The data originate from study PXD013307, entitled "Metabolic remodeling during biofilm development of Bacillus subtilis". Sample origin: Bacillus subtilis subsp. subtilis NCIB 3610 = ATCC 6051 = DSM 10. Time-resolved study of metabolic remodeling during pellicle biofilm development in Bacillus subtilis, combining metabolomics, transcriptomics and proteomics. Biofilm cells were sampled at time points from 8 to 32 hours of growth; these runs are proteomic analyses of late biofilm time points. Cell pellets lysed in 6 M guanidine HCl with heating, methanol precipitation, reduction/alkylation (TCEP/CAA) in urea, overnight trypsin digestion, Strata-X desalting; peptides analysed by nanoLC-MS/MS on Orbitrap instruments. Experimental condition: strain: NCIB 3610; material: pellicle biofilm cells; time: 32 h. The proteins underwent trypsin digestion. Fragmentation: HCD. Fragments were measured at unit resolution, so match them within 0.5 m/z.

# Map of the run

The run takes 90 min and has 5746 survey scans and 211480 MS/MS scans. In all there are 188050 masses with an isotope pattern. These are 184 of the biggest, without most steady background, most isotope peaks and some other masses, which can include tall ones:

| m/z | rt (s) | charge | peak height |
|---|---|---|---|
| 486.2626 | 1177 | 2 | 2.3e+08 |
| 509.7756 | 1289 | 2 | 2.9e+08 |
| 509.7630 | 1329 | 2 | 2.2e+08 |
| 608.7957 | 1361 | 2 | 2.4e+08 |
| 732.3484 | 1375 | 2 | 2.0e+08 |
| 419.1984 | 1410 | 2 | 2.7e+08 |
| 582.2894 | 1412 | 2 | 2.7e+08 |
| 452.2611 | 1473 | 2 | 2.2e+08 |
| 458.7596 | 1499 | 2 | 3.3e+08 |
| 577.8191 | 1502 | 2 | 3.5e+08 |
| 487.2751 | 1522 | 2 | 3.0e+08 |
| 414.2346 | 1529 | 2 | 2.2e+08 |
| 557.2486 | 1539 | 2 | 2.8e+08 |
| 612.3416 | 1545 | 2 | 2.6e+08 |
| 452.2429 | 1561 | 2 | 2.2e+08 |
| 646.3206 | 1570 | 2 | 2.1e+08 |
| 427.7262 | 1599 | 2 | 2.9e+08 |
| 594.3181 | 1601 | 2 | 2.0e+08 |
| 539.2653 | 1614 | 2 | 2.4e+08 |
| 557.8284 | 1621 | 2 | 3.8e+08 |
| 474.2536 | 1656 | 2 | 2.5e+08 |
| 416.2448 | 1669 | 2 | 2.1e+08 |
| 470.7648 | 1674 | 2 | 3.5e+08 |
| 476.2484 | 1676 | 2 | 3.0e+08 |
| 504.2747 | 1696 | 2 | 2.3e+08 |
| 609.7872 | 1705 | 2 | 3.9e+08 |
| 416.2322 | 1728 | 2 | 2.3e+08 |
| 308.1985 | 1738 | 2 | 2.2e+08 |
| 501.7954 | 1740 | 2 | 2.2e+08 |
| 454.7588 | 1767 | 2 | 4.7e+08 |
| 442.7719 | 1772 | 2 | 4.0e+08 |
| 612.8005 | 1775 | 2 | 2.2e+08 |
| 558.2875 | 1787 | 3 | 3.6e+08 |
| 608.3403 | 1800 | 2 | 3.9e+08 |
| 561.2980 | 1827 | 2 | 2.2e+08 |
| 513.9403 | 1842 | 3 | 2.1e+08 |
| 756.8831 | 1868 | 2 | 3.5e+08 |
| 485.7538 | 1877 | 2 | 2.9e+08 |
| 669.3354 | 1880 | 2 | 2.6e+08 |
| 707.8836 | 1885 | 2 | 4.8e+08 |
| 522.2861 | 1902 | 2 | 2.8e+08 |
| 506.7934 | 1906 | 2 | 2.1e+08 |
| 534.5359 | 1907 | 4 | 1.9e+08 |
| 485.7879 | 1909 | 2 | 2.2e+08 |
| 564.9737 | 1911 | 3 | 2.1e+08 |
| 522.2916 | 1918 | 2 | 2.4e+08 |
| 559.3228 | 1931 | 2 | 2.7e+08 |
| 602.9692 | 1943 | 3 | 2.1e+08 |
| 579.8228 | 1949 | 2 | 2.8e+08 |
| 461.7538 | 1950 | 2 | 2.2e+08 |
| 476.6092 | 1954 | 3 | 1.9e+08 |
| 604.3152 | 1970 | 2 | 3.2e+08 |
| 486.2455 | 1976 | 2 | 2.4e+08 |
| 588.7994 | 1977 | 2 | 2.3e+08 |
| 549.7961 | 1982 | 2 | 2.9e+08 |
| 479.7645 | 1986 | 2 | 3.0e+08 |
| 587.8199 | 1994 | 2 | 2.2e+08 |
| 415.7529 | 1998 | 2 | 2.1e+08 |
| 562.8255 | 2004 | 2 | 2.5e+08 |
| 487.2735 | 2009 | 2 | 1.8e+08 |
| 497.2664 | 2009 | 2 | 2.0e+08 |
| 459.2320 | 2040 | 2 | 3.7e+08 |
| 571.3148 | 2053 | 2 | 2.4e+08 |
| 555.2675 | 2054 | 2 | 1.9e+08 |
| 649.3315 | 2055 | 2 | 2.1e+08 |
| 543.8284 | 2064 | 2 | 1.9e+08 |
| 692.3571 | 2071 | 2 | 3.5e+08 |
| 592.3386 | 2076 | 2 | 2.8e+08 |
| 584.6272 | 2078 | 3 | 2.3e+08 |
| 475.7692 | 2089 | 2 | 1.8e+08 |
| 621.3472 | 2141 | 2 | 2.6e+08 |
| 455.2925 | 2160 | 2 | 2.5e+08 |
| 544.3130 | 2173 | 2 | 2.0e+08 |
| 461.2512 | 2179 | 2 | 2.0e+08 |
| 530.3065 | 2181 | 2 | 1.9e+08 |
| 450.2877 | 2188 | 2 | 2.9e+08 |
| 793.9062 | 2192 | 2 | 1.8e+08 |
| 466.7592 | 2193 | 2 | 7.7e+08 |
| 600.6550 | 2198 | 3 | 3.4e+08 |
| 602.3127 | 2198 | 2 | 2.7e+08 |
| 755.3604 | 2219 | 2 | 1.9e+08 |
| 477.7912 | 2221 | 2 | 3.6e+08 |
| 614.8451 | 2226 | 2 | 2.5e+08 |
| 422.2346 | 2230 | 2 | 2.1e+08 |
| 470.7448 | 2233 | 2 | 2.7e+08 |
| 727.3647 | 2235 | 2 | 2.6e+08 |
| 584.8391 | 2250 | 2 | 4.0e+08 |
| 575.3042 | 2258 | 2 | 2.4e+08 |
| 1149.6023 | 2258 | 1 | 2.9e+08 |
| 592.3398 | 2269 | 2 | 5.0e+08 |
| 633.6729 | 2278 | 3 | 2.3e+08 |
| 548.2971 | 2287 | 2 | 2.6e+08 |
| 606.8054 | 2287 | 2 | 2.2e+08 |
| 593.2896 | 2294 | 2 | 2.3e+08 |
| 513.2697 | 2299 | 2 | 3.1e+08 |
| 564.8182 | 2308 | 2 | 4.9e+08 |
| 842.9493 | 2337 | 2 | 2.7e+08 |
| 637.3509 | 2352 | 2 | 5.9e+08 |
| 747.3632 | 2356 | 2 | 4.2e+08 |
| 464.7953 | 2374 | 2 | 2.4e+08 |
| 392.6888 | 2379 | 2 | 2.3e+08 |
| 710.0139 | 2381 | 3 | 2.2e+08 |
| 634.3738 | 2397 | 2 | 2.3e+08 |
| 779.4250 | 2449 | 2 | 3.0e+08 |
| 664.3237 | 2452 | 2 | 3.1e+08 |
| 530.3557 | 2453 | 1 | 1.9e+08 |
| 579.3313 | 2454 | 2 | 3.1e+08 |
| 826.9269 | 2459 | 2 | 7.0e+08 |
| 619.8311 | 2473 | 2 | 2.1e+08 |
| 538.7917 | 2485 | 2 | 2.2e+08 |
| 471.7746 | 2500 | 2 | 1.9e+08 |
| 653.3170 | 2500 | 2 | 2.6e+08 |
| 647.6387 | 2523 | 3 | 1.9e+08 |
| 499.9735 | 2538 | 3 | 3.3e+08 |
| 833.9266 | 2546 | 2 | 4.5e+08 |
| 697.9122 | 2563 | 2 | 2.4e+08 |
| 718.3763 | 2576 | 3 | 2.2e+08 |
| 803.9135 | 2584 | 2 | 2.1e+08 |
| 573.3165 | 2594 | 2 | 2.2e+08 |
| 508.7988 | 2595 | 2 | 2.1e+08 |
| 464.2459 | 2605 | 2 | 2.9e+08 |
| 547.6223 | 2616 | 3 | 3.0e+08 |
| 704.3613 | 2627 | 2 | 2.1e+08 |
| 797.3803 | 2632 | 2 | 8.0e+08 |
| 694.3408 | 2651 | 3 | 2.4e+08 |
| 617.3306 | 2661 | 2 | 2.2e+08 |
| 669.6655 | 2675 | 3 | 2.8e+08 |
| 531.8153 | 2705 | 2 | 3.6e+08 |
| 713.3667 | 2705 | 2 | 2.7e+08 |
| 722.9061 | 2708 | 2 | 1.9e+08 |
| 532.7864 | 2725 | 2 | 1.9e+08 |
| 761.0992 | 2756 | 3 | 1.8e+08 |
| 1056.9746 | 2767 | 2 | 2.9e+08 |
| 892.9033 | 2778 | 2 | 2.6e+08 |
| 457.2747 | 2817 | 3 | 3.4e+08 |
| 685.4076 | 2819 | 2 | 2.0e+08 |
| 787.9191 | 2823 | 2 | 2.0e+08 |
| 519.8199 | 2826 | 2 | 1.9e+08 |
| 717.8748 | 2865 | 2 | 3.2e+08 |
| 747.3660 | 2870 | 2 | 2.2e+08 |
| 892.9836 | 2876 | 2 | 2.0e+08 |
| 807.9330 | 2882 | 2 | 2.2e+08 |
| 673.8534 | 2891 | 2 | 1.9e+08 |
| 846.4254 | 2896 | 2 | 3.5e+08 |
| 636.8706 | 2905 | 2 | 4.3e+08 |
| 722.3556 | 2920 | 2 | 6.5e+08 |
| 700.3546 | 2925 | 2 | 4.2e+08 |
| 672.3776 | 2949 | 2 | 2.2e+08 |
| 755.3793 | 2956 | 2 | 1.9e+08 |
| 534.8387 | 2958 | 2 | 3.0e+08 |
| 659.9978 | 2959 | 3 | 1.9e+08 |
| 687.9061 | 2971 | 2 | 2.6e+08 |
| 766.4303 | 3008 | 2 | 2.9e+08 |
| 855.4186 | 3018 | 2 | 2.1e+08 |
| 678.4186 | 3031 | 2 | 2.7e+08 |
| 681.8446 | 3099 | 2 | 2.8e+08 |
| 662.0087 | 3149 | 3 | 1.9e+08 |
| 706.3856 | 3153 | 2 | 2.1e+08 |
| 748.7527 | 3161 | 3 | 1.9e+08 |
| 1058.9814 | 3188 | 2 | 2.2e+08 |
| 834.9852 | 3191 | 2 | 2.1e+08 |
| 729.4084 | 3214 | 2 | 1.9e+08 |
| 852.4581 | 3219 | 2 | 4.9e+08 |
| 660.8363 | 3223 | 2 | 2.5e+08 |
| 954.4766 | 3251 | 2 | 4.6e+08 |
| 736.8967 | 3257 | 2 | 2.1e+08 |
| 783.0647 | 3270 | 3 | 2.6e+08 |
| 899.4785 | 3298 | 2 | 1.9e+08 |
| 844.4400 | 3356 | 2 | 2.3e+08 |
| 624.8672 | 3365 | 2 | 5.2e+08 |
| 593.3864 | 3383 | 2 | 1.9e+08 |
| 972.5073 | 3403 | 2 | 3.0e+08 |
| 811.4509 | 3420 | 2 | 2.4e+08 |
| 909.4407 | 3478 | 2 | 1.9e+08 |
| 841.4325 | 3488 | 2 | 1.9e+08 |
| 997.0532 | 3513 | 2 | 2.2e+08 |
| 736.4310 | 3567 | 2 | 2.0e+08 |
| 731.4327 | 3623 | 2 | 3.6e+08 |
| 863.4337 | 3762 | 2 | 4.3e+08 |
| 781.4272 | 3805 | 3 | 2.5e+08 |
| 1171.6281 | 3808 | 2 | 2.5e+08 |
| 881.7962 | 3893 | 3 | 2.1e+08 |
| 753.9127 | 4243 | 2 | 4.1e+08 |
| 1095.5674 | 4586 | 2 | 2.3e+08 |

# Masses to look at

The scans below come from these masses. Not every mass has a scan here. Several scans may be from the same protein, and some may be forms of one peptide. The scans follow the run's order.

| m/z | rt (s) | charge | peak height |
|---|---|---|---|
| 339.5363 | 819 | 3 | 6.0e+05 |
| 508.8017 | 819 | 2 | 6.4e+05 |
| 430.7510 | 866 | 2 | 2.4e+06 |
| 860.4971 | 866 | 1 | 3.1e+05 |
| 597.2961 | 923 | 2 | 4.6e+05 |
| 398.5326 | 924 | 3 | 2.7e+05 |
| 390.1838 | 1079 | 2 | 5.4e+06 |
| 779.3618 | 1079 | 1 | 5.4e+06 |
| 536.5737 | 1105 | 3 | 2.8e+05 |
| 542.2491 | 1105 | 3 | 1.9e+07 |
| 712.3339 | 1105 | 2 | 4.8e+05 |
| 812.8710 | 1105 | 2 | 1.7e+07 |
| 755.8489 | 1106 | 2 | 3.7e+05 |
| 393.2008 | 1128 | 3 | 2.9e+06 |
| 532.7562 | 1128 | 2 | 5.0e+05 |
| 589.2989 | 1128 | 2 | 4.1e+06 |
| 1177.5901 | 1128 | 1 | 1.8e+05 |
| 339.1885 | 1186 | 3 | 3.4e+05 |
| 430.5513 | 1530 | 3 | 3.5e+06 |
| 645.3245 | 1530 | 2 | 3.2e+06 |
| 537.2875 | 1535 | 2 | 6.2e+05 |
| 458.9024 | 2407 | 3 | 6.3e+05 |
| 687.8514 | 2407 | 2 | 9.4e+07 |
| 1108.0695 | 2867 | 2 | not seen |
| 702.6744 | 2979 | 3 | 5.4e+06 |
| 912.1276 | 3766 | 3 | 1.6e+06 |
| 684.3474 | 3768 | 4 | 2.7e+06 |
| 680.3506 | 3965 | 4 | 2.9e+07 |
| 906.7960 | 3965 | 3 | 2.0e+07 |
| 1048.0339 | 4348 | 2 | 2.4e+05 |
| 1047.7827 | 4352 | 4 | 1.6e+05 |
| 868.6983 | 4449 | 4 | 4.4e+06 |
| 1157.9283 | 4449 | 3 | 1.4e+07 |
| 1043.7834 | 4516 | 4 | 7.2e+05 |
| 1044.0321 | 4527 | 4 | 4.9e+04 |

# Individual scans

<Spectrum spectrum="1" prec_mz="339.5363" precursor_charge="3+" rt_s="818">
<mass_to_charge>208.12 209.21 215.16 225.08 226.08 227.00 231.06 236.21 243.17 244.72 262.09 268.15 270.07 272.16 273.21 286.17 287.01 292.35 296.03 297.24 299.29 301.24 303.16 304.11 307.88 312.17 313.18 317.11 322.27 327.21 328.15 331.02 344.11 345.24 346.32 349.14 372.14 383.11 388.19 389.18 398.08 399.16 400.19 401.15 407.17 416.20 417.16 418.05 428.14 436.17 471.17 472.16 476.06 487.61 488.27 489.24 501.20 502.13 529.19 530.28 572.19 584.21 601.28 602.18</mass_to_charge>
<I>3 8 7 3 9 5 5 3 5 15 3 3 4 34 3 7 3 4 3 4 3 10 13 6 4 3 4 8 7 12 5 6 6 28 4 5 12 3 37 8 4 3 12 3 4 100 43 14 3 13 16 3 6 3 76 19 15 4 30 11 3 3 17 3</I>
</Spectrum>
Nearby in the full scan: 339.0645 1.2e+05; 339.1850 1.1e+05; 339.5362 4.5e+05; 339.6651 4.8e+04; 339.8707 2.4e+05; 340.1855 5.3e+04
Assignments:
ion	m/z
y2	303.16
y4	488.27
y4(2+)	244.72
y5	601.28
b3	345.24
b4	416.20
b5	529.19
y3-NH3	400.19
b2-H2O	226.08
b3-H2O	327.21
y3-NH3+i	401.15
y4+i	489.24
b5+i	530.28
y5+i	602.18
Likeliest peptide: RSTALANKR 99%
Source protein: Fumarate hydratase class II (fumC, P07343)

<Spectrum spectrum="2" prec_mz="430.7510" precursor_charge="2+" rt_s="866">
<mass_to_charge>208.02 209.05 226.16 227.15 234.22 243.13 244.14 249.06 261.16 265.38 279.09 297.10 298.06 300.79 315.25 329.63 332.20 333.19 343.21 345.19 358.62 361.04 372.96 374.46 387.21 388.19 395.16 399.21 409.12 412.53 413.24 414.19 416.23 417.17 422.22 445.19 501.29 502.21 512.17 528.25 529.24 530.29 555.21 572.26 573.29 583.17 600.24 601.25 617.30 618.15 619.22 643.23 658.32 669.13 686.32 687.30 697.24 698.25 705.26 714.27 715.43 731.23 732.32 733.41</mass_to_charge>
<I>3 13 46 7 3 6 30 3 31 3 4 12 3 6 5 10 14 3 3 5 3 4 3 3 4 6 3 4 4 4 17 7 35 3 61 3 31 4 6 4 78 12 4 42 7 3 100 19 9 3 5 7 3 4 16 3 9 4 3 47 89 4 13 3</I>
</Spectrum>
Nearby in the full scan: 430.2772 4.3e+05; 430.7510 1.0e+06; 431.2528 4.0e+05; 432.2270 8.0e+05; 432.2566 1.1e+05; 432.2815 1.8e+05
Compared with scan 1, this peptide measures about 156.10 Da lighter. The peaks in common include that scan's b3, b4 and b5. Moved by the same mass: that scan's y4 to 332.20 (y3 here), y5 to 445.19 (y4 here).
Assignments:
ion	m/z
y2	261.16
y3	332.20
y4	445.19
y6	617.30
b2	244.14
b3	345.19
b4	416.23
b5	529.24
b6	600.24
b7	714.27
y2-H2O	243.13
b2-H2O	226.16
b4-NH3	399.21
b7-NH3	697.24
y7-H2O or a7	686.32
b4+i	417.17
b5+i	530.29
b6+i	601.25
y6+i	618.15
b7-NH3+i	698.25
Likeliest peptide: RSTALANK 99%
Source protein: Fumarate hydratase class II (fumC, P07343)

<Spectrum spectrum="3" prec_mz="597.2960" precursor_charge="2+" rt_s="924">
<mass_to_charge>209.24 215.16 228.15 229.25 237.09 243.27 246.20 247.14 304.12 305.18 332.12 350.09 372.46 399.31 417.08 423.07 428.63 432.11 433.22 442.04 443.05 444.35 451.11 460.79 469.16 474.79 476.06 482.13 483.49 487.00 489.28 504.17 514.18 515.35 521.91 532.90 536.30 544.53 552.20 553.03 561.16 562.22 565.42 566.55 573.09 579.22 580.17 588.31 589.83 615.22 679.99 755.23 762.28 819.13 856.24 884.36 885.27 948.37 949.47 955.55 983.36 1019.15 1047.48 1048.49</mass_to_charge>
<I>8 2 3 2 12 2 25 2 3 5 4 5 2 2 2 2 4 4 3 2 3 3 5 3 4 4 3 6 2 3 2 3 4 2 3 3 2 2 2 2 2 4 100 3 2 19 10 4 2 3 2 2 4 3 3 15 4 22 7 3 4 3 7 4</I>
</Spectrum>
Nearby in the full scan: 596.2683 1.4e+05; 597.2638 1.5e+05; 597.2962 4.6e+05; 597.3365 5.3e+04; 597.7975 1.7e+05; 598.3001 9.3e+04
Assignments:
ion	m/z
y2	246.20
y4	432.11
y5	579.22
b3	399.31
b4	514.18
b5	615.22
b6	762.28
b8	948.37
b9	1047.48
y2-H2O	228.15
y5-H2O	561.16
y5-NH3	562.22
a2	215.16
b8+i	949.47
b9+i	1048.49
Likeliest peptide: IERDTM(ox)GEVK 99%
Source protein: Fumarate hydratase class II (fumC, P07343)

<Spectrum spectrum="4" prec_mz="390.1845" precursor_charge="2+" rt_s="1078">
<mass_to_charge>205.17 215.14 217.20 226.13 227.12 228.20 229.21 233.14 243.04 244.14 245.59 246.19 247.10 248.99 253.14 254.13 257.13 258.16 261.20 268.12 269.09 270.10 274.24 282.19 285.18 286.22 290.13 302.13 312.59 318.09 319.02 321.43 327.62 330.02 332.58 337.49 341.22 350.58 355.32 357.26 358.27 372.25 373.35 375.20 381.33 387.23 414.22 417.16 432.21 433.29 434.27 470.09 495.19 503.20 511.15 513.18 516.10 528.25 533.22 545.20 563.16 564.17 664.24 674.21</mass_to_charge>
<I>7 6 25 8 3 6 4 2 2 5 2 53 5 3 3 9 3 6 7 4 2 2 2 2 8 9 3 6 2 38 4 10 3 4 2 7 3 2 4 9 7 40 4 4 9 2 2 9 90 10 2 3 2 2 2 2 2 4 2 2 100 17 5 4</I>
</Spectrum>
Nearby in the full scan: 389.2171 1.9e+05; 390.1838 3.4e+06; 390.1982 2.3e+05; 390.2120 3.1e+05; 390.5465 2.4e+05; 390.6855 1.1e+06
Assignments:
ion	m/z
y2	246.19
y3	375.20
y4	432.21
y5	563.16
y6	664.24
b2	217.20
y3-H2O	357.26
y4-H2O	414.22
b3-H2O	330.02
precursor-H2O(2+)	381.33
y4+i	433.29
y5+i	564.17
Likeliest peptide: DTMGEVK 98%
Source protein: Fumarate hydratase class II (fumC, P07343)

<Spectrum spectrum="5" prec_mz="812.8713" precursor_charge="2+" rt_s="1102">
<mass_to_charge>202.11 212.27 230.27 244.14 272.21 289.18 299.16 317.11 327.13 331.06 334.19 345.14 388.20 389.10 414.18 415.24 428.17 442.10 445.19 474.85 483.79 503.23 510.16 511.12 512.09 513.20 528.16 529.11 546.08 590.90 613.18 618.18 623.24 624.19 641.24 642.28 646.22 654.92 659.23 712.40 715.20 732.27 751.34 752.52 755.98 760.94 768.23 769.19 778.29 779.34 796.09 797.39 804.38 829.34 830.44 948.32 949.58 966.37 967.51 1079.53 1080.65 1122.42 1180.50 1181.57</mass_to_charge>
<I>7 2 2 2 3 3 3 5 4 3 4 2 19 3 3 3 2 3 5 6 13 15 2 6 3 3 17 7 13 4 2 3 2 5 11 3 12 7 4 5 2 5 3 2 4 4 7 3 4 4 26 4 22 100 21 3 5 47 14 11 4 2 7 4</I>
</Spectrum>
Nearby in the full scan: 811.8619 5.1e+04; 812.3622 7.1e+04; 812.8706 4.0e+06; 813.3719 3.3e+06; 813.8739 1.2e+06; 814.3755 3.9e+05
Assignments:
ion	m/z
y3	388.20
y4	503.23
y5	618.18
y6	732.27
y7	829.34
y7(2+)	415.24
y8	966.37
y8(2+)	483.79
y9	1079.53
y10	1180.50
y10(2+)	590.90
y11(2+)	654.92
y12(2+)	712.40
b2	202.11
b3	317.11
b4	445.19
b5	546.08
b6	659.23
b10	1122.42
y6-NH3	715.20
y8-H2O	948.32
b3-H2O	299.16
b4-NH3	428.17
b5-H2O	528.16
b6-H2O	641.24
b7-H2O	778.29
b7-NH3	779.34
y3+i	389.10
y7+i	830.44
y8+i	967.51
y9+i	1080.65
y10+i	1181.57
Likeliest peptide: NSDQTIHPNDDVNR 99%
Source protein: Fumarate hydratase class II (fumC, P07343)

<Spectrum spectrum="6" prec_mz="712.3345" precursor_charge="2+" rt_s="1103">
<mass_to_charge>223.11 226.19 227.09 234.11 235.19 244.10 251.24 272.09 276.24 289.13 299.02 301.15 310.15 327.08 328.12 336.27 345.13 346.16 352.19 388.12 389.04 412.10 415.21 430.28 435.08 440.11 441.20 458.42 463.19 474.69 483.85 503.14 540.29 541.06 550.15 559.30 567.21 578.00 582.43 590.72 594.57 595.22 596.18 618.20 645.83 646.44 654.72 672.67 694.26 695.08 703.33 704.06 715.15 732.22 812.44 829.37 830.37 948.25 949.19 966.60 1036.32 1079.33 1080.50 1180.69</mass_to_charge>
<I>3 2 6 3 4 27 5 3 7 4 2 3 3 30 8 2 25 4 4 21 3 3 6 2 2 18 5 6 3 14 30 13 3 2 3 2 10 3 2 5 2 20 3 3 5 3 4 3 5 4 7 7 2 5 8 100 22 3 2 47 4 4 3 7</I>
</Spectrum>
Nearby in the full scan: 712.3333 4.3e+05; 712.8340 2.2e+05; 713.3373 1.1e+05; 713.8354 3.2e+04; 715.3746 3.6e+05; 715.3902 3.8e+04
Relative to scan 5, the neutral mass is about 201.07 Da lighter. The two peak together, so the shorter may have broken off the longer in the ion source. Shared peaks include that scan's y3, y4, y5, y6, y7, y8, y8(2+) and y10. Shifted by that mass: that scan's b4 to 244.10 (b2 here), b5 to 345.13 (b3 here).
Assignments:
ion	m/z
y2	289.13
y3	388.12
y4	503.14
y5	618.20
y6	732.22
y7	829.37
y8	966.60
y8(2+)	483.85
y10	1180.69
b2	244.10
b3	345.13
b5	595.22
b9	1036.32
y2-NH3	272.09
y7-NH3	812.44
y8-H2O(2+)	474.69
b2-H2O	226.19
b2-NH3	227.09
b3-H2O	327.08
b4-H2O	440.11
a4	430.28
a5	567.21
y3+i	389.04
b5+i	596.18
y7+i	830.37
Likeliest peptide: DQTIHPNDDVNR 99%
Source protein: Fumarate hydratase class II (fumC, P07343)

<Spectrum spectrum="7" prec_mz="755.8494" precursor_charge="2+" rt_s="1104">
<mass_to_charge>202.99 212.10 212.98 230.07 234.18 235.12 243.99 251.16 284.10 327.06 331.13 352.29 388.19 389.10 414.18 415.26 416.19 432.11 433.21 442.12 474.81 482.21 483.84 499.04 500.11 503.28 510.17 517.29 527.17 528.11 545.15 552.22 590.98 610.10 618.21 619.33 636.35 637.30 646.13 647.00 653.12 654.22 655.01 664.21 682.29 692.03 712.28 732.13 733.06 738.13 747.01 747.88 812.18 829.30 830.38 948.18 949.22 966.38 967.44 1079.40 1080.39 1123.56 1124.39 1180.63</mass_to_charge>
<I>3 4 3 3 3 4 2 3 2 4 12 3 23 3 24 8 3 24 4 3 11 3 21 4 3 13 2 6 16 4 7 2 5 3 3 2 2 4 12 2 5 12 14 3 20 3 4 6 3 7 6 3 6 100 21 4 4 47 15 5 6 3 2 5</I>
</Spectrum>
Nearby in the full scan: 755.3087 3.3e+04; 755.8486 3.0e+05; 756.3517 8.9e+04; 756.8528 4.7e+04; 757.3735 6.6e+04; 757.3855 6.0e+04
Compared with scan 6, the neutral mass is about 87.03 Da heavier. The two peak together, so the shorter may have broken off the longer in the ion source. Shared peaks include scan 6's y3, y4, y5, y7, y8, y8(2+) and y10. Shifted by that mass: that scan's b2 to 331.13 (b3 here), b3 to 432.11 (b4 here), b5 to 682.29 (b6 here), b9 to 1123.56 (b10 here).
Assignments:
ion	m/z
y3	388.19
y4	503.28
y5	618.21
y7	829.30
y8	966.38
y8(2+)	483.84
y9	1079.40
y10	1180.63
y11(2+)	655.01
y12(2+)	712.28
b2	202.99
b3	331.13
b4	432.11
b5	545.15
b6	682.29
b10	1123.56
y8-H2O(2+)	474.81
b4-H2O	414.18
b5-H2O	527.17
b6-H2O	664.21
a5	517.29
y3+i	389.10
b4+i	433.21
y7+i	830.38
y8+i	967.44
Likeliest peptide: SDQTIHPNDDVNR 99%
Source protein: Fumarate hydratase class II (fumC, P07343)

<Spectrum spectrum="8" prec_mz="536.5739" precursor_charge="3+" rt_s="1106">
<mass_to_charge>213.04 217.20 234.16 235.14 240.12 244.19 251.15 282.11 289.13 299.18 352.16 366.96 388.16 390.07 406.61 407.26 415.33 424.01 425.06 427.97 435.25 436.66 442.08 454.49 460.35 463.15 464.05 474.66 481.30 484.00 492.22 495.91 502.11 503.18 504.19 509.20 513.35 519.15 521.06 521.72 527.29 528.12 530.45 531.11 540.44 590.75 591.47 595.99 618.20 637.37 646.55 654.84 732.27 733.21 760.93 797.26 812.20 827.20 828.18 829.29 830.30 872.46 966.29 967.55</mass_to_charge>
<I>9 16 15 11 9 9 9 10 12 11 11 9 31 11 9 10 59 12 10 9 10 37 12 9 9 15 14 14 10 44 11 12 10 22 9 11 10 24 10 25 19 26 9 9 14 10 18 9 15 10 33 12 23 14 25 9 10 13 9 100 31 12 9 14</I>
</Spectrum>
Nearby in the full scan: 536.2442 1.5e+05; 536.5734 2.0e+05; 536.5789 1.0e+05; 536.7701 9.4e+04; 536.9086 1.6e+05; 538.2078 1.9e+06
Against scan 5, the neutral mass is about 17.03 Da lighter. Shared peaks include scan 5's y5, y6, y7, y7(2+), y8, y8(2+), y10(2+) and y11(2+).
Assignments:
ion	m/z
y2	289.13
y3	388.16
y4	503.18
y5	618.20
y6	732.27
y7	829.29
y7(2+)	415.33
y8	966.29
y8(2+)	484.00
y9(2+)	540.44
y10(2+)	590.75
y11(2+)	654.84
b7(2+)	390.07
b9(2+)	495.91
y4+i	504.19
y6+i	733.21
y7+i	830.30
Likeliest peptide: N(-nh3)SDQTIHPNDDVNR 50%; NSDQ(-nh3)TIHPNDDVNR 20%
Source protein: Fumarate hydratase class II (fumC, P07343), if the peptide is right

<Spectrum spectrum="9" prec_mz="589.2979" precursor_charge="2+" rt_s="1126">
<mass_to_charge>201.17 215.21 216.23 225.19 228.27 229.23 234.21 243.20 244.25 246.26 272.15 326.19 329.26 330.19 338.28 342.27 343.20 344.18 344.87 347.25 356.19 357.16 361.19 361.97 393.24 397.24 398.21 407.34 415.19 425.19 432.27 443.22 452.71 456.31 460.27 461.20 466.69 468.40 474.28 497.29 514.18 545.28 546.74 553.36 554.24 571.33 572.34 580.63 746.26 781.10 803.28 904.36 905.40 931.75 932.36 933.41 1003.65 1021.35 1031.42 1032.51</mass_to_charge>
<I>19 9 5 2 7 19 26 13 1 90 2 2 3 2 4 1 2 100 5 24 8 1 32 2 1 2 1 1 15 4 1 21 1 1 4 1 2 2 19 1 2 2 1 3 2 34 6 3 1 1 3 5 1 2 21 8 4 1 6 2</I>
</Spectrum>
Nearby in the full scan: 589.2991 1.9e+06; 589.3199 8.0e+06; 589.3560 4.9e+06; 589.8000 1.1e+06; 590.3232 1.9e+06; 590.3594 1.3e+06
Compared with scan 3, the neutral mass is about 16.00 Da lighter. Shared peaks include that scan's y2. Shifted by that mass: scan 3's b8 to 932.36, b9 to 1031.42.
Assignments:
ion	m/z
y2	246.26
b2	243.20
b7	803.28
b8	932.36
b9	1031.42
y2-H2O	228.27
y2-NH3	229.23
y4-NH3	415.19
a2	215.21
a8	904.36
b8+i	933.41
b9+i	1032.51
Likeliest peptide: IERDTMGEVK 99%
Source protein: Fumarate hydratase class II (fumC, P07343)

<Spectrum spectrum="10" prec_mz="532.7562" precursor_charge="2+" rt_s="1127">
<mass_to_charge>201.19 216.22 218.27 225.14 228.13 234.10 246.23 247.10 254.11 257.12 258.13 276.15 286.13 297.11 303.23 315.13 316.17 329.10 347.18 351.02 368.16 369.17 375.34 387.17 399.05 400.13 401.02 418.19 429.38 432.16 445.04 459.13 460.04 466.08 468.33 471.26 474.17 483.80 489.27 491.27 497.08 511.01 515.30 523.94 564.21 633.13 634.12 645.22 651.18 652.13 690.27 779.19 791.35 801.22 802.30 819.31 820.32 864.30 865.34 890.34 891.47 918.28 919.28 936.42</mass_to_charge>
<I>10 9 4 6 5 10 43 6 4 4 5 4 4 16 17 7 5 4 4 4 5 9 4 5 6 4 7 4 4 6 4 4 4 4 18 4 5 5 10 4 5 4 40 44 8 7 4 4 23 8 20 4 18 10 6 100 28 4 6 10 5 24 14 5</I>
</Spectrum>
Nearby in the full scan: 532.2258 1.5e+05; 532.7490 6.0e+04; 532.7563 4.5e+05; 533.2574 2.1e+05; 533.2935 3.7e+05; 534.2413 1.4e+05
Relative to scan 9, this peptide measures about 113.08 Da lighter. The two peak together, so the shorter may have broken off the longer in the ion source. The peaks in common include that scan's y2. Shifted by that mass: that scan's b7 to 690.27 (b6 here), b8 to 819.31 (b7 here), b9 to 918.28 (b8 here).
Assignments:
ion	m/z
y2	246.23
y3	375.34
y4	432.16
y7	779.19
y8(2+)	468.33
b2	286.13
b3	401.02
b5	633.13
b6	690.27
b7	819.31
b8	918.28
y2-H2O	228.13
b7-H2O	801.22
a2	258.13
a7	791.35
a8	890.34
precursor-H2O(2+)	523.94
b5+i	634.12
b7+i	820.32
b8+i	919.28
Likeliest peptide: ERDTMGEVK 99%
Source protein: Fumarate hydratase class II (fumC, P07343)

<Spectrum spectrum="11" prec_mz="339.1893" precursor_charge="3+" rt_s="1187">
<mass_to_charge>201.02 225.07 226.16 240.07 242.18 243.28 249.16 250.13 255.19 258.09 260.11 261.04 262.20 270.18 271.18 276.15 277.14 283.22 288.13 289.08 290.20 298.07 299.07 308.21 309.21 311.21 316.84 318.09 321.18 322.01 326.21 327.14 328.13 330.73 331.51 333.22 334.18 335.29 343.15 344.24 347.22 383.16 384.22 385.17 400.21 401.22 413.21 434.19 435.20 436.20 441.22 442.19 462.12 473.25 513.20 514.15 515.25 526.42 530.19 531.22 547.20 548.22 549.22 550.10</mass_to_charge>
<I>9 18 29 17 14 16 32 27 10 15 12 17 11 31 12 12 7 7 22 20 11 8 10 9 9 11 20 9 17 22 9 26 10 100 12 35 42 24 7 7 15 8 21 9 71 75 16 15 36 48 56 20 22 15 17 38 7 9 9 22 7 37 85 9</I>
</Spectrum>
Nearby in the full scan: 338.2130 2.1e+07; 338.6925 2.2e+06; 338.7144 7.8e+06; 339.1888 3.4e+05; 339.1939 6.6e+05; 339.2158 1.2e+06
Assignments:
ion	m/z
y2	276.15
y3	347.22
y4	462.12
y5(2+)	288.13
b2	270.18
b3	327.14
b4	441.22
b8(2+)	435.20
a2	242.18
precursor-H2O(3+)	333.22
b4+i	442.19
Likeliest peptide: RLGNLDAEK 99%
Source protein: Fumarate hydratase class II (fumC, P07343)

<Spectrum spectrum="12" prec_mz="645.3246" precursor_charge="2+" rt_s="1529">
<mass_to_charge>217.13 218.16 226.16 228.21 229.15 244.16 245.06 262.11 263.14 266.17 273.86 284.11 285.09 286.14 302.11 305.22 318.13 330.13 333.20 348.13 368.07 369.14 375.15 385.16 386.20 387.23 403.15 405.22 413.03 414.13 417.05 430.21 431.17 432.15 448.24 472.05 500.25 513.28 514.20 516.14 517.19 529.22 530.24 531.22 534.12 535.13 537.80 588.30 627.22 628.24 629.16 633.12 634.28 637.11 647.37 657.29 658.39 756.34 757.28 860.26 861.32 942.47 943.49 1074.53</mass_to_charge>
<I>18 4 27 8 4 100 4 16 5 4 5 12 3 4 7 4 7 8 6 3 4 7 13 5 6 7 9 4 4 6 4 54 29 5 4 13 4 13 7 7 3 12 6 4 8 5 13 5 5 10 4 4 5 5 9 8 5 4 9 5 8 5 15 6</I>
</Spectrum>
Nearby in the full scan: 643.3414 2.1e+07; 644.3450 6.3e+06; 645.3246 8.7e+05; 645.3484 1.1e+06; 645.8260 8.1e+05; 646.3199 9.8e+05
Against scan 4, this peptide measures about 510.28 Da heavier. Recurring here: scan 4's b2. Moved by the same mass: scan 4's y2 to 756.34 (y7 here), y4 to 942.47 (y9 here).
Assignments:
ion	m/z
y2	262.11
y3	333.20
y4	430.21
y5	529.22
y6	657.29
y7	756.34
y9	942.47
y9(2+)	472.05
b2	217.13
b3	348.13
b4	405.22
b5	534.12
b6	633.12
y2-H2O	244.16
b3-H2O	330.13
b4-H2O	387.23
b5-H2O	516.14
Likeliest peptide: DTMGEVKVPADK 99%
Source protein: Fumarate hydratase class II (fumC, P07343)

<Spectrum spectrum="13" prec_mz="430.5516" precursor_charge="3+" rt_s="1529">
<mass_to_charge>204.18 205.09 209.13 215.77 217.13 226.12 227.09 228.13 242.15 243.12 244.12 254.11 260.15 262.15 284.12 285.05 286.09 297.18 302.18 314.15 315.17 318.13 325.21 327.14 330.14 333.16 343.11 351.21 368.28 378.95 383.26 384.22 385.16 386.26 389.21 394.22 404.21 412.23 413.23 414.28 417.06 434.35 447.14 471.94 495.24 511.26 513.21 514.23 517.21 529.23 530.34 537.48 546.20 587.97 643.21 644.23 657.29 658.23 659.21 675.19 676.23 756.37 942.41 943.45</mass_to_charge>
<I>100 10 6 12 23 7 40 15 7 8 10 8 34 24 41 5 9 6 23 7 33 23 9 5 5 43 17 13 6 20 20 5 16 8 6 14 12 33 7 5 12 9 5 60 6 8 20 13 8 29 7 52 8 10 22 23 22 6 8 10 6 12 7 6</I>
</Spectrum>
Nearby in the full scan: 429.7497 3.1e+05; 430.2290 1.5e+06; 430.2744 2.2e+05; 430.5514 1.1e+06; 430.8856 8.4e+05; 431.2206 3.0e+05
The same neutral mass as scan 12, at another charge and at about the same time. Shared peaks include that scan's b2, y2, y3, y5, y6, y7, y9 and y9(2+).
Assignments:
ion	m/z
y2	262.15
y3	333.16
y4(2+)	215.77
y5	529.23
y6	657.29
y7	756.37
y7(2+)	378.95
y9	942.41
y9(2+)	471.94
y10(2+)	537.48
y11(2+)	587.97
b2	217.13
y2-H2O	244.12
y4-H2O	412.23
y5-H2O	511.26
y8-H2O(2+)	434.35
b3-H2O	330.14
y9(3+) or y3-H2O	315.17
y5+i	530.34
y6+i	658.23
Likeliest peptide: DTMGEVKVPADK 99%
Source protein: Fumarate hydratase class II (fumC, P07343)

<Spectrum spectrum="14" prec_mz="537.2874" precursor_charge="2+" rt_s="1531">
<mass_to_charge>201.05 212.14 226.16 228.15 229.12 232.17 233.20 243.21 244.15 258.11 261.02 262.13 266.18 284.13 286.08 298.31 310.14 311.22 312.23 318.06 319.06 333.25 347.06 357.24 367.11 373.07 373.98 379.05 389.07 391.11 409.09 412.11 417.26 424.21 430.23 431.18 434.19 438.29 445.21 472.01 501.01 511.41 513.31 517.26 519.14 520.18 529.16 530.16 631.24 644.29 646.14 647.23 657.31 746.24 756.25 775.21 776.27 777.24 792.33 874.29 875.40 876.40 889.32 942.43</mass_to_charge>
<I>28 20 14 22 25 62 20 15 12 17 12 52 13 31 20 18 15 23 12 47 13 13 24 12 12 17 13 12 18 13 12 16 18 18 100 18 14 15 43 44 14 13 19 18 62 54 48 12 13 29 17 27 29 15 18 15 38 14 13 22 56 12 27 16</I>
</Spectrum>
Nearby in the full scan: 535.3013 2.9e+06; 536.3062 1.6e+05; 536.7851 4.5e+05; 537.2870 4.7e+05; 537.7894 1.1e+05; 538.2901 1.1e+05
Compared with scan 13, the neutral mass is about 216.07 Da lighter. Shared peaks include that scan's y2, y3, y5, y6, y9 and y9(2+).
Assignments:
ion	m/z
y2	262.13
y3	333.25
y4	430.23
y5	529.16
y6	657.31
y9	942.43
y9(2+)	472.01
b3	318.06
b4	417.26
b6	644.29
a4	389.07
y4+i	431.18
y5+i	530.16
Likeliest peptide: MGEVKVPADK 99%
Source protein: Fumarate hydratase class II (fumC, P07343)

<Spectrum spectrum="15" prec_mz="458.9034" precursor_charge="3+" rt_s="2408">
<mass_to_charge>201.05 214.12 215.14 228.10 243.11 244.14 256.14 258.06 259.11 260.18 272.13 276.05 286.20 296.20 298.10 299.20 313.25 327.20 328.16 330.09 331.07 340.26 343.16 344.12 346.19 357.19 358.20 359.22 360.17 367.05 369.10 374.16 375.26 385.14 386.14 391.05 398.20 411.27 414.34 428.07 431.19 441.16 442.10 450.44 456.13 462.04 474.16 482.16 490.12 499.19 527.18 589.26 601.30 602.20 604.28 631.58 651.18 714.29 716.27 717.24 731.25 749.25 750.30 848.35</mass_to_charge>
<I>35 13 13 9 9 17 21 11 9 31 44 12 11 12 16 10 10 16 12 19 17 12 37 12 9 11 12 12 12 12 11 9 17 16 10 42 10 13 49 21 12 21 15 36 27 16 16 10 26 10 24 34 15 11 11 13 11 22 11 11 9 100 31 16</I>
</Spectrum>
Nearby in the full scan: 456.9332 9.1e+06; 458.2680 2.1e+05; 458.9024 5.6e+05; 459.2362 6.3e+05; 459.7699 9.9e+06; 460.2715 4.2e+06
Assignments:
ion	m/z
y2	260.18
y3	359.22
y4	474.16
y5	589.26
y6	749.25
y6(2+)	375.26
y7	848.35
b2	201.05
b3	272.13
b4	385.14
b5	456.13
b6	527.18
y2-NH3	243.11
a4	357.19
y6+i	750.30
Likeliest peptide: AEAIAAVC(cam)DDVLK 99%
Source protein: Fumarate hydratase class II (fumC, P07343)

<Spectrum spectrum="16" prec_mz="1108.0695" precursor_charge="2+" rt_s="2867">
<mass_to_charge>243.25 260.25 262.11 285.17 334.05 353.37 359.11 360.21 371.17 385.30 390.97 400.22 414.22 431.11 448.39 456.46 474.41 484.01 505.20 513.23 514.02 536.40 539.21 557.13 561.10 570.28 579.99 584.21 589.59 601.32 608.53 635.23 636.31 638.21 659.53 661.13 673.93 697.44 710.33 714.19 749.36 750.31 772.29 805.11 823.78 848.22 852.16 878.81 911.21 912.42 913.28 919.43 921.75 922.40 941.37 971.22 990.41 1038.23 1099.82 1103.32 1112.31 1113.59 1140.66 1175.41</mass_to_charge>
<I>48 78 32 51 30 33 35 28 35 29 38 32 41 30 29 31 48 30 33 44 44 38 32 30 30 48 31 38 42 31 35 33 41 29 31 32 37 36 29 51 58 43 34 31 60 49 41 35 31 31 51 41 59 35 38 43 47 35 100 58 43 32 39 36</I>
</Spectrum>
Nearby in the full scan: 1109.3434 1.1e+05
Compared with scan 15, the neutral mass is about 840.44 Da heavier. Recurring here: scan 15's y2, y3, y4, y6 and y7.
Assignments:
ion	m/z
y2	260.25
y3	359.11
y4	474.41
y6	749.36
y7	848.22
y8	919.43
y9	990.41
y10	1103.32
y16(2+)	852.16
b3	285.17
b5	513.23
b6	584.21
Likeliest peptide: LGNLDAEKAEAIAAVC(cam)DDVLK 99%
Source protein: Fumarate hydratase class II (fumC, P07343)

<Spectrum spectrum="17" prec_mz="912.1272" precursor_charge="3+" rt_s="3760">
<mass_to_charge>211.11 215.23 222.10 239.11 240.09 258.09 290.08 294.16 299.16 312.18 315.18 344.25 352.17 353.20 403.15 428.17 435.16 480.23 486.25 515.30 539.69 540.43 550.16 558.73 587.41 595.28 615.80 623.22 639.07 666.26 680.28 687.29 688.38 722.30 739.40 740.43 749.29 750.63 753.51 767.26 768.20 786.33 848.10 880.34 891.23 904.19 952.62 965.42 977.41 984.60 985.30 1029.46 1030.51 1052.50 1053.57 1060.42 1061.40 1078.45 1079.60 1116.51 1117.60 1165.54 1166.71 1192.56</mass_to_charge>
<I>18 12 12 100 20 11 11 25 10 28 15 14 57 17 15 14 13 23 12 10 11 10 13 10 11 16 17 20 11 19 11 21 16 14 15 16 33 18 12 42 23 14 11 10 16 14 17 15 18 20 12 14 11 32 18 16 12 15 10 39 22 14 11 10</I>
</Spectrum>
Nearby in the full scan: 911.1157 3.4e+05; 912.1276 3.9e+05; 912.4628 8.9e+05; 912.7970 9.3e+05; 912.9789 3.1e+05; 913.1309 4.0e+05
Assignments:
ion	m/z
y2	290.08
y3	403.15
y4	550.16
y5	687.29
y5(2+)	344.25
y6	786.33
y8	1029.46
y9	1116.51
y9(2+)	558.73
y17(2+)	984.60
y21(2+)	1192.56
b2	239.11
b3	352.17
b4	480.23
b5	595.28
b6	666.26
b7	767.26
b9	977.41
b10	1078.45
b14(2+)	753.51
b7-H2O	749.29
a2	211.11
y8(2+) or y13(3+)	515.30
b12-H2O(2+) or y10(2+)	615.80
b3+i	353.20
b7+i	768.20
y8+i	1030.51
b10+i	1079.60
y9+i	1117.60
Likeliest peptide: THLQDATPLTLGQEISGWVHM(ox)LDR 99%
Source protein: Fumarate hydratase class II (fumC, P07343)

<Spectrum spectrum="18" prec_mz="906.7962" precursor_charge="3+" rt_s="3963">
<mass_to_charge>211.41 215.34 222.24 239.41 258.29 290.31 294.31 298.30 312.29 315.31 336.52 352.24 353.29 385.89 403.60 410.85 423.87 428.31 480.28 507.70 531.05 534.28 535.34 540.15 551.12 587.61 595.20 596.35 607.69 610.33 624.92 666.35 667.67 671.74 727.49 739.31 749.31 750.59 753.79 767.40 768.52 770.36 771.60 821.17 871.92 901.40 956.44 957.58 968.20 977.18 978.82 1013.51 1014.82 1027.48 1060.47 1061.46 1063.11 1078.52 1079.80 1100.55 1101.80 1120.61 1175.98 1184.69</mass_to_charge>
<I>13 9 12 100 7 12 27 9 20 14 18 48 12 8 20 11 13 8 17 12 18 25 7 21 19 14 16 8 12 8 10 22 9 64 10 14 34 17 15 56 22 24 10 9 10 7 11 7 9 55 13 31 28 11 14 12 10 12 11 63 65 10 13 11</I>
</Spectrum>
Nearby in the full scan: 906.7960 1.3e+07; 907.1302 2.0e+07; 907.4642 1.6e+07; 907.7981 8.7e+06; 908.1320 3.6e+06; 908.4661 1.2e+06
Compared with scan 17, this peptide measures about 15.99 Da lighter. Recurring here: that scan's b3, b4, b5, b6, b7, b10 and y2. Shifted by that mass: that scan's y4 to 534.28, y6 to 770.36, y8 to 1013.51, y9 to 1100.55.
Assignments:
ion	m/z
y2	290.31
y4	534.28
y6	770.36
y6(2+)	385.89
y7	956.44
y8	1013.51
y9	1100.55
y11(2+)	671.74
y14(2+)	821.17
y15(2+)	871.92
b3	352.24
b4	480.28
b5	595.20
b5(2+)	298.30
b6	666.35
b7	767.40
b10	1078.52
b12(2+)	624.92
b7-H2O	749.31
b3+i	353.29
y4+i	535.34
b7+i	768.52
y7+i	957.58
Likeliest peptide: THLQDATPLTLGQEISGWVHMLDR 99%
Source protein: Fumarate hydratase class II (fumC, P07343)

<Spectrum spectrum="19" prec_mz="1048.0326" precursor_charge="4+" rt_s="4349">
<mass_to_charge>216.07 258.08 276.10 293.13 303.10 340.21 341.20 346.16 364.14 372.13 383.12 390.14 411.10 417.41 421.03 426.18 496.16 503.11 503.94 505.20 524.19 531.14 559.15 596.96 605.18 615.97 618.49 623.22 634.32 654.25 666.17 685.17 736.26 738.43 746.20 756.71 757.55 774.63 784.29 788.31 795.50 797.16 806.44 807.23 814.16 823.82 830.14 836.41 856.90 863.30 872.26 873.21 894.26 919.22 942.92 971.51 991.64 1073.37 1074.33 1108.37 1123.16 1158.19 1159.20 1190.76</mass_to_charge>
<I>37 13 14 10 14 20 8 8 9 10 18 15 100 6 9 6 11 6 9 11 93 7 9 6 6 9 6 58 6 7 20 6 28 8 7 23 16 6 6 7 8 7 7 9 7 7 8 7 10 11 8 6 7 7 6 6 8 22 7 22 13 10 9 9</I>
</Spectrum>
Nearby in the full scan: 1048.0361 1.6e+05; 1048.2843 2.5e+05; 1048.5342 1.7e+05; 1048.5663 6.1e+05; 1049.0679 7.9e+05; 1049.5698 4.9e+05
Assignments:
ion	m/z
y2	276.10
y5	605.18
y14(2+)	806.44
y15(2+)	863.30
y17(2+)	991.64
y18(2+)	1073.37
y20(2+)	1158.19
y32(3+)	1190.76
b2	216.07
b3	303.10
b4	390.14
y2-H2O	258.08
y8-NH3	971.51
b4-H2O	372.13
a11 or y30(3+)	1108.37
Likeliest peptide: SQSSNDTFPTAM(ox)HVAAVLAVYEQLVPALDQLRNTLDEK isolated at M+1 80%
Source protein: Fumarate hydratase class II (fumC, P07343), if the peptide is right

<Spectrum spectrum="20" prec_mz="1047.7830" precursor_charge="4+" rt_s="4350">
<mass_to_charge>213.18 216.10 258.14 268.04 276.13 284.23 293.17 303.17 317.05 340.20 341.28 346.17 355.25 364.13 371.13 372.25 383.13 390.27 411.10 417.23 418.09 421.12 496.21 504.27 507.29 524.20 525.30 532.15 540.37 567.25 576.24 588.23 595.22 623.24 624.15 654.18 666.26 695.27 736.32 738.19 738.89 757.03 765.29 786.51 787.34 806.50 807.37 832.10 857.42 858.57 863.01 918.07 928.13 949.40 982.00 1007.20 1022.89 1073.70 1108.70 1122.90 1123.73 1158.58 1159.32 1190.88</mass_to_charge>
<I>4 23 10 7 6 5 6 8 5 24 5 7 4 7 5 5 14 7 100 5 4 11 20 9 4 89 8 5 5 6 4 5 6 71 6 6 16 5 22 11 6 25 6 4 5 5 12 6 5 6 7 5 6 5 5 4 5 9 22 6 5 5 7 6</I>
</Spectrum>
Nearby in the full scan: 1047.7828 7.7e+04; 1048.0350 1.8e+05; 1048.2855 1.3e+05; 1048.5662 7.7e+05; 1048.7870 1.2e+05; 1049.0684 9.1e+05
Assignments:
ion	m/z
y2	276.13
y13(2+)	757.03
y14(2+)	806.50
y15(2+)	863.01
b2	216.10
b3	303.17
b4	390.27
y2-H2O	258.14
b4-H2O	372.25
y4 or b5	504.27
Likeliest peptide: SQSSNDTFPTAM(ox)HVAAVLAVYEQLVPALDQLRNTLDEK 90%
Source protein: Fumarate hydratase class II (fumC, P07343)

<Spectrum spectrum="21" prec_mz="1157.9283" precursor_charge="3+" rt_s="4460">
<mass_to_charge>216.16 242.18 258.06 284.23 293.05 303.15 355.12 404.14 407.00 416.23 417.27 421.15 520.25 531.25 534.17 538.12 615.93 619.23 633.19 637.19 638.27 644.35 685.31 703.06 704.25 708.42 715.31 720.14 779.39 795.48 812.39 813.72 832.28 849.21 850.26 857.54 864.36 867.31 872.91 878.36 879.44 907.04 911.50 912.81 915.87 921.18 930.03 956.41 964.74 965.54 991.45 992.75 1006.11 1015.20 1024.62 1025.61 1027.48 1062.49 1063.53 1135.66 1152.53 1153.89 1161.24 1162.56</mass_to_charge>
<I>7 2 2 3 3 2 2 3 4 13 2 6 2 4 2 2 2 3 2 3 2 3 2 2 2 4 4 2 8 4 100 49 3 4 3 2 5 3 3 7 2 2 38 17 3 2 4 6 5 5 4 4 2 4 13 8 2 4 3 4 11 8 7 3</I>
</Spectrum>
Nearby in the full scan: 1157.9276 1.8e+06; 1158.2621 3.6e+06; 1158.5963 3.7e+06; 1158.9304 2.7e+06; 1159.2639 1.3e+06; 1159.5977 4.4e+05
Assignments:
ion	m/z
y3	416.23
y4	531.25
y5	644.35
y6	715.31
y7	812.39
y8	911.50
y9	1024.62
b2	216.16
b3	303.15
b6	619.23
b8	867.31
b17(2+)	872.91
y10-NH3	1135.66
y3+i	417.27
y9+i	1025.61
Likeliest peptide: SQSSNDTFPTAMHVAAVLAVYEQLVPALDQLR 99%
Source protein: Fumarate hydratase class II (fumC, P07343)

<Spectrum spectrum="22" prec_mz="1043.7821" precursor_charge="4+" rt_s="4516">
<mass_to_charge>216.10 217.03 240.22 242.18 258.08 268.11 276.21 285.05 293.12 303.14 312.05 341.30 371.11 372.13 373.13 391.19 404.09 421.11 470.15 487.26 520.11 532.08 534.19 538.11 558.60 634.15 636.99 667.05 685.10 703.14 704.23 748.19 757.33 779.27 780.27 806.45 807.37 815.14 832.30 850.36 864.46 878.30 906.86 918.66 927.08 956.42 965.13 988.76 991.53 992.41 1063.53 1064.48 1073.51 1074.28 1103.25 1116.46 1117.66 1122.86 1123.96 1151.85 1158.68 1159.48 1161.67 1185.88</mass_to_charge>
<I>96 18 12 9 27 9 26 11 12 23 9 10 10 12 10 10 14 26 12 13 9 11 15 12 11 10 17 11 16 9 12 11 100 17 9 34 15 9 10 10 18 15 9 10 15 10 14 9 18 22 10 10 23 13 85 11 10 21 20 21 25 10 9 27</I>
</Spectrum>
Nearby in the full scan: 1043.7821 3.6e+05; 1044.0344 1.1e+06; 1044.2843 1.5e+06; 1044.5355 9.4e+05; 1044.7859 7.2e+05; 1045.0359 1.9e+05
Relative to scan 20, the neutral mass is about 16.00 Da lighter. The peaks in common include scan 20's b2, b3, y2, y13(2+) and y14(2+).
Assignments:
ion	m/z
y2	276.21
y3	391.19
y9	1116.46
y13(2+)	757.33
y14(2+)	806.45
y16(2+)	927.08
y19(2+)	1122.86
b2	216.10
b3	303.14
b19(2+)	965.13
b3-H2O	285.05
b4-H2O	372.13
b8-NH3	850.36
y4-NH3 or b5-NH3	487.26
Likeliest peptide: SQSSNDTFPTAMHVAAVLAVYEQLVPALDQLRNTLDEK 90%
Source protein: Fumarate hydratase class II (fumC, P07343)

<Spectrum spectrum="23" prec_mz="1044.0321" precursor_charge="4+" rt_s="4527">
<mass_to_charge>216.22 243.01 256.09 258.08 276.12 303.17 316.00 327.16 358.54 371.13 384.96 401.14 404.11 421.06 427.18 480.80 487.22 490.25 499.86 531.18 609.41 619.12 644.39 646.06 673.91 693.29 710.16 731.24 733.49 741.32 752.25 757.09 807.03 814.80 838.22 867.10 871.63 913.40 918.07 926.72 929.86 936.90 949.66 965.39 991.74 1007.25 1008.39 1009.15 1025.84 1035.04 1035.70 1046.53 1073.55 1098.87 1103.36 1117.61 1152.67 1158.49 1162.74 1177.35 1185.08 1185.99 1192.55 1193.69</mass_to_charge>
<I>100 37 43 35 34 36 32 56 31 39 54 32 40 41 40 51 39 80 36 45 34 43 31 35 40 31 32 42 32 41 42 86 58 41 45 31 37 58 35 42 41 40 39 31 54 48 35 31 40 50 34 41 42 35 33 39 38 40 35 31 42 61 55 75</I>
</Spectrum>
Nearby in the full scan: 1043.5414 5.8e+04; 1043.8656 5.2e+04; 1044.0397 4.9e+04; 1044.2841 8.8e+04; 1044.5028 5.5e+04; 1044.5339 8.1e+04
Against scan 22, this peptide measures about 1.00 Da heavier. The peaks in common include that scan's b2, b3 and y2.
Assignments:
ion	m/z
y2	276.12
y9	1117.61
y20(2+)	1158.49
b2	216.22
b3	303.17
b6	619.12
Likeliest peptide: SQSSNDTFPTAMHVAAVLAVYEQLVPALDQLRN(deam)TLDEK 55%; SQSSNDTFPTAMHVAAVLAVYEQLVPALDQLRNTLDEK isolated at M+1 25%; SQSSNDTFPTAMHVAAVLAVYEQLVPALDQ(deam)LRNTLDEK 10%
Source protein: Fumarate hydratase class II (fumC, P07343)

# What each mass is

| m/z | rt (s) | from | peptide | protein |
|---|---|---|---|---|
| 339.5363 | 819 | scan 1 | RSTALANKR | fumC |
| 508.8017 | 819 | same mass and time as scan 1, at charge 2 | RSTALANKR | fumC |
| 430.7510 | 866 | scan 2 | RSTALANK | fumC |
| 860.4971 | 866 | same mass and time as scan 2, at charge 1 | RSTALANK | fumC |
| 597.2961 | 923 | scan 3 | IERDTM(ox)GEVK | fumC |
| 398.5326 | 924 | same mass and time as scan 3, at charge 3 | IERDTM(ox)GEVK | fumC |
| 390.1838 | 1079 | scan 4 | DTMGEVK | fumC |
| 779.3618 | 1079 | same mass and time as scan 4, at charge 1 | DTMGEVK | fumC |
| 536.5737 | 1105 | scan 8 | N(-nh3)SDQTIHPNDDVNR (uncertain) | fumC, if the peptide is right |
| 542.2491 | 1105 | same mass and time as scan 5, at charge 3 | NSDQTIHPNDDVNR | fumC |
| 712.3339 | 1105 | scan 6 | DQTIHPNDDVNR | fumC |
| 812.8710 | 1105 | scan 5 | NSDQTIHPNDDVNR | fumC |
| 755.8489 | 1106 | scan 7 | SDQTIHPNDDVNR | fumC |
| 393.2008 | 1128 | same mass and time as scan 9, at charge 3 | IERDTMGEVK | fumC |
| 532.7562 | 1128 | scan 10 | ERDTMGEVK | fumC |
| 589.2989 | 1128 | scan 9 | IERDTMGEVK | fumC |
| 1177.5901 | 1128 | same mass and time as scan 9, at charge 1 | IERDTMGEVK | fumC |
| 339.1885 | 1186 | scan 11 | RLGNLDAEK | fumC |
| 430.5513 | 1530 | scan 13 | DTMGEVKVPADK | fumC |
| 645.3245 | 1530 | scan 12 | DTMGEVKVPADK | fumC |
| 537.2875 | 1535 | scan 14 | MGEVKVPADK | fumC |
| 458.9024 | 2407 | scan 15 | AEAIAAVC(cam)DDVLK | fumC |
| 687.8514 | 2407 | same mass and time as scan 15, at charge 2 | AEAIAAVC(cam)DDVLK | fumC |
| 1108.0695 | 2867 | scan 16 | LGNLDAEKAEAIAAVC(cam)DDVLK | fumC |
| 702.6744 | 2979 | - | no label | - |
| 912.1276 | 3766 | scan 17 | THLQDATPLTLGQEISGWVHM(ox)LDR | fumC |
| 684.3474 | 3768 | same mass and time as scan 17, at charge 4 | THLQDATPLTLGQEISGWVHM(ox)LDR | fumC |
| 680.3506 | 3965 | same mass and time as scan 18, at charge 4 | THLQDATPLTLGQEISGWVHMLDR | fumC |
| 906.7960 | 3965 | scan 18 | THLQDATPLTLGQEISGWVHMLDR | fumC |
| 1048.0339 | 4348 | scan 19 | SQSSNDTFPTAM(ox)HVAAVLAVYEQLVPALDQLRNTLDEK isolated at M+1 (uncertain) | fumC, if the peptide is right |
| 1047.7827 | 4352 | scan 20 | SQSSNDTFPTAM(ox)HVAAVLAVYEQLVPALDQLRNTLDEK | fumC |
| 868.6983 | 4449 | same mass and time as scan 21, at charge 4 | SQSSNDTFPTAMHVAAVLAVYEQLVPALDQLR | fumC |
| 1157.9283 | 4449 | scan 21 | SQSSNDTFPTAMHVAAVLAVYEQLVPALDQLR | fumC |
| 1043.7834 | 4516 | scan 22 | SQSSNDTFPTAMHVAAVLAVYEQLVPALDQLRNTLDEK | fumC |
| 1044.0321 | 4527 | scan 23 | SQSSNDTFPTAMHVAAVLAVYEQLVPALDQLRN(deam)TLDEK (uncertain) | fumC |

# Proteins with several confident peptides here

- Scans 1, 2, 3, 4, 5, 6, 7, 9, 10, 11, 12, 13, 14, 15, 16, 17, 18, 20, 21, 22 and 23: 16 peptides of Fumarate hydratase class II (fumC, P07343). These scans cover residues 5-19, 52-81, 121-172 and 185-208 of its 462 residues. Scans 8 and 19 may belong here too.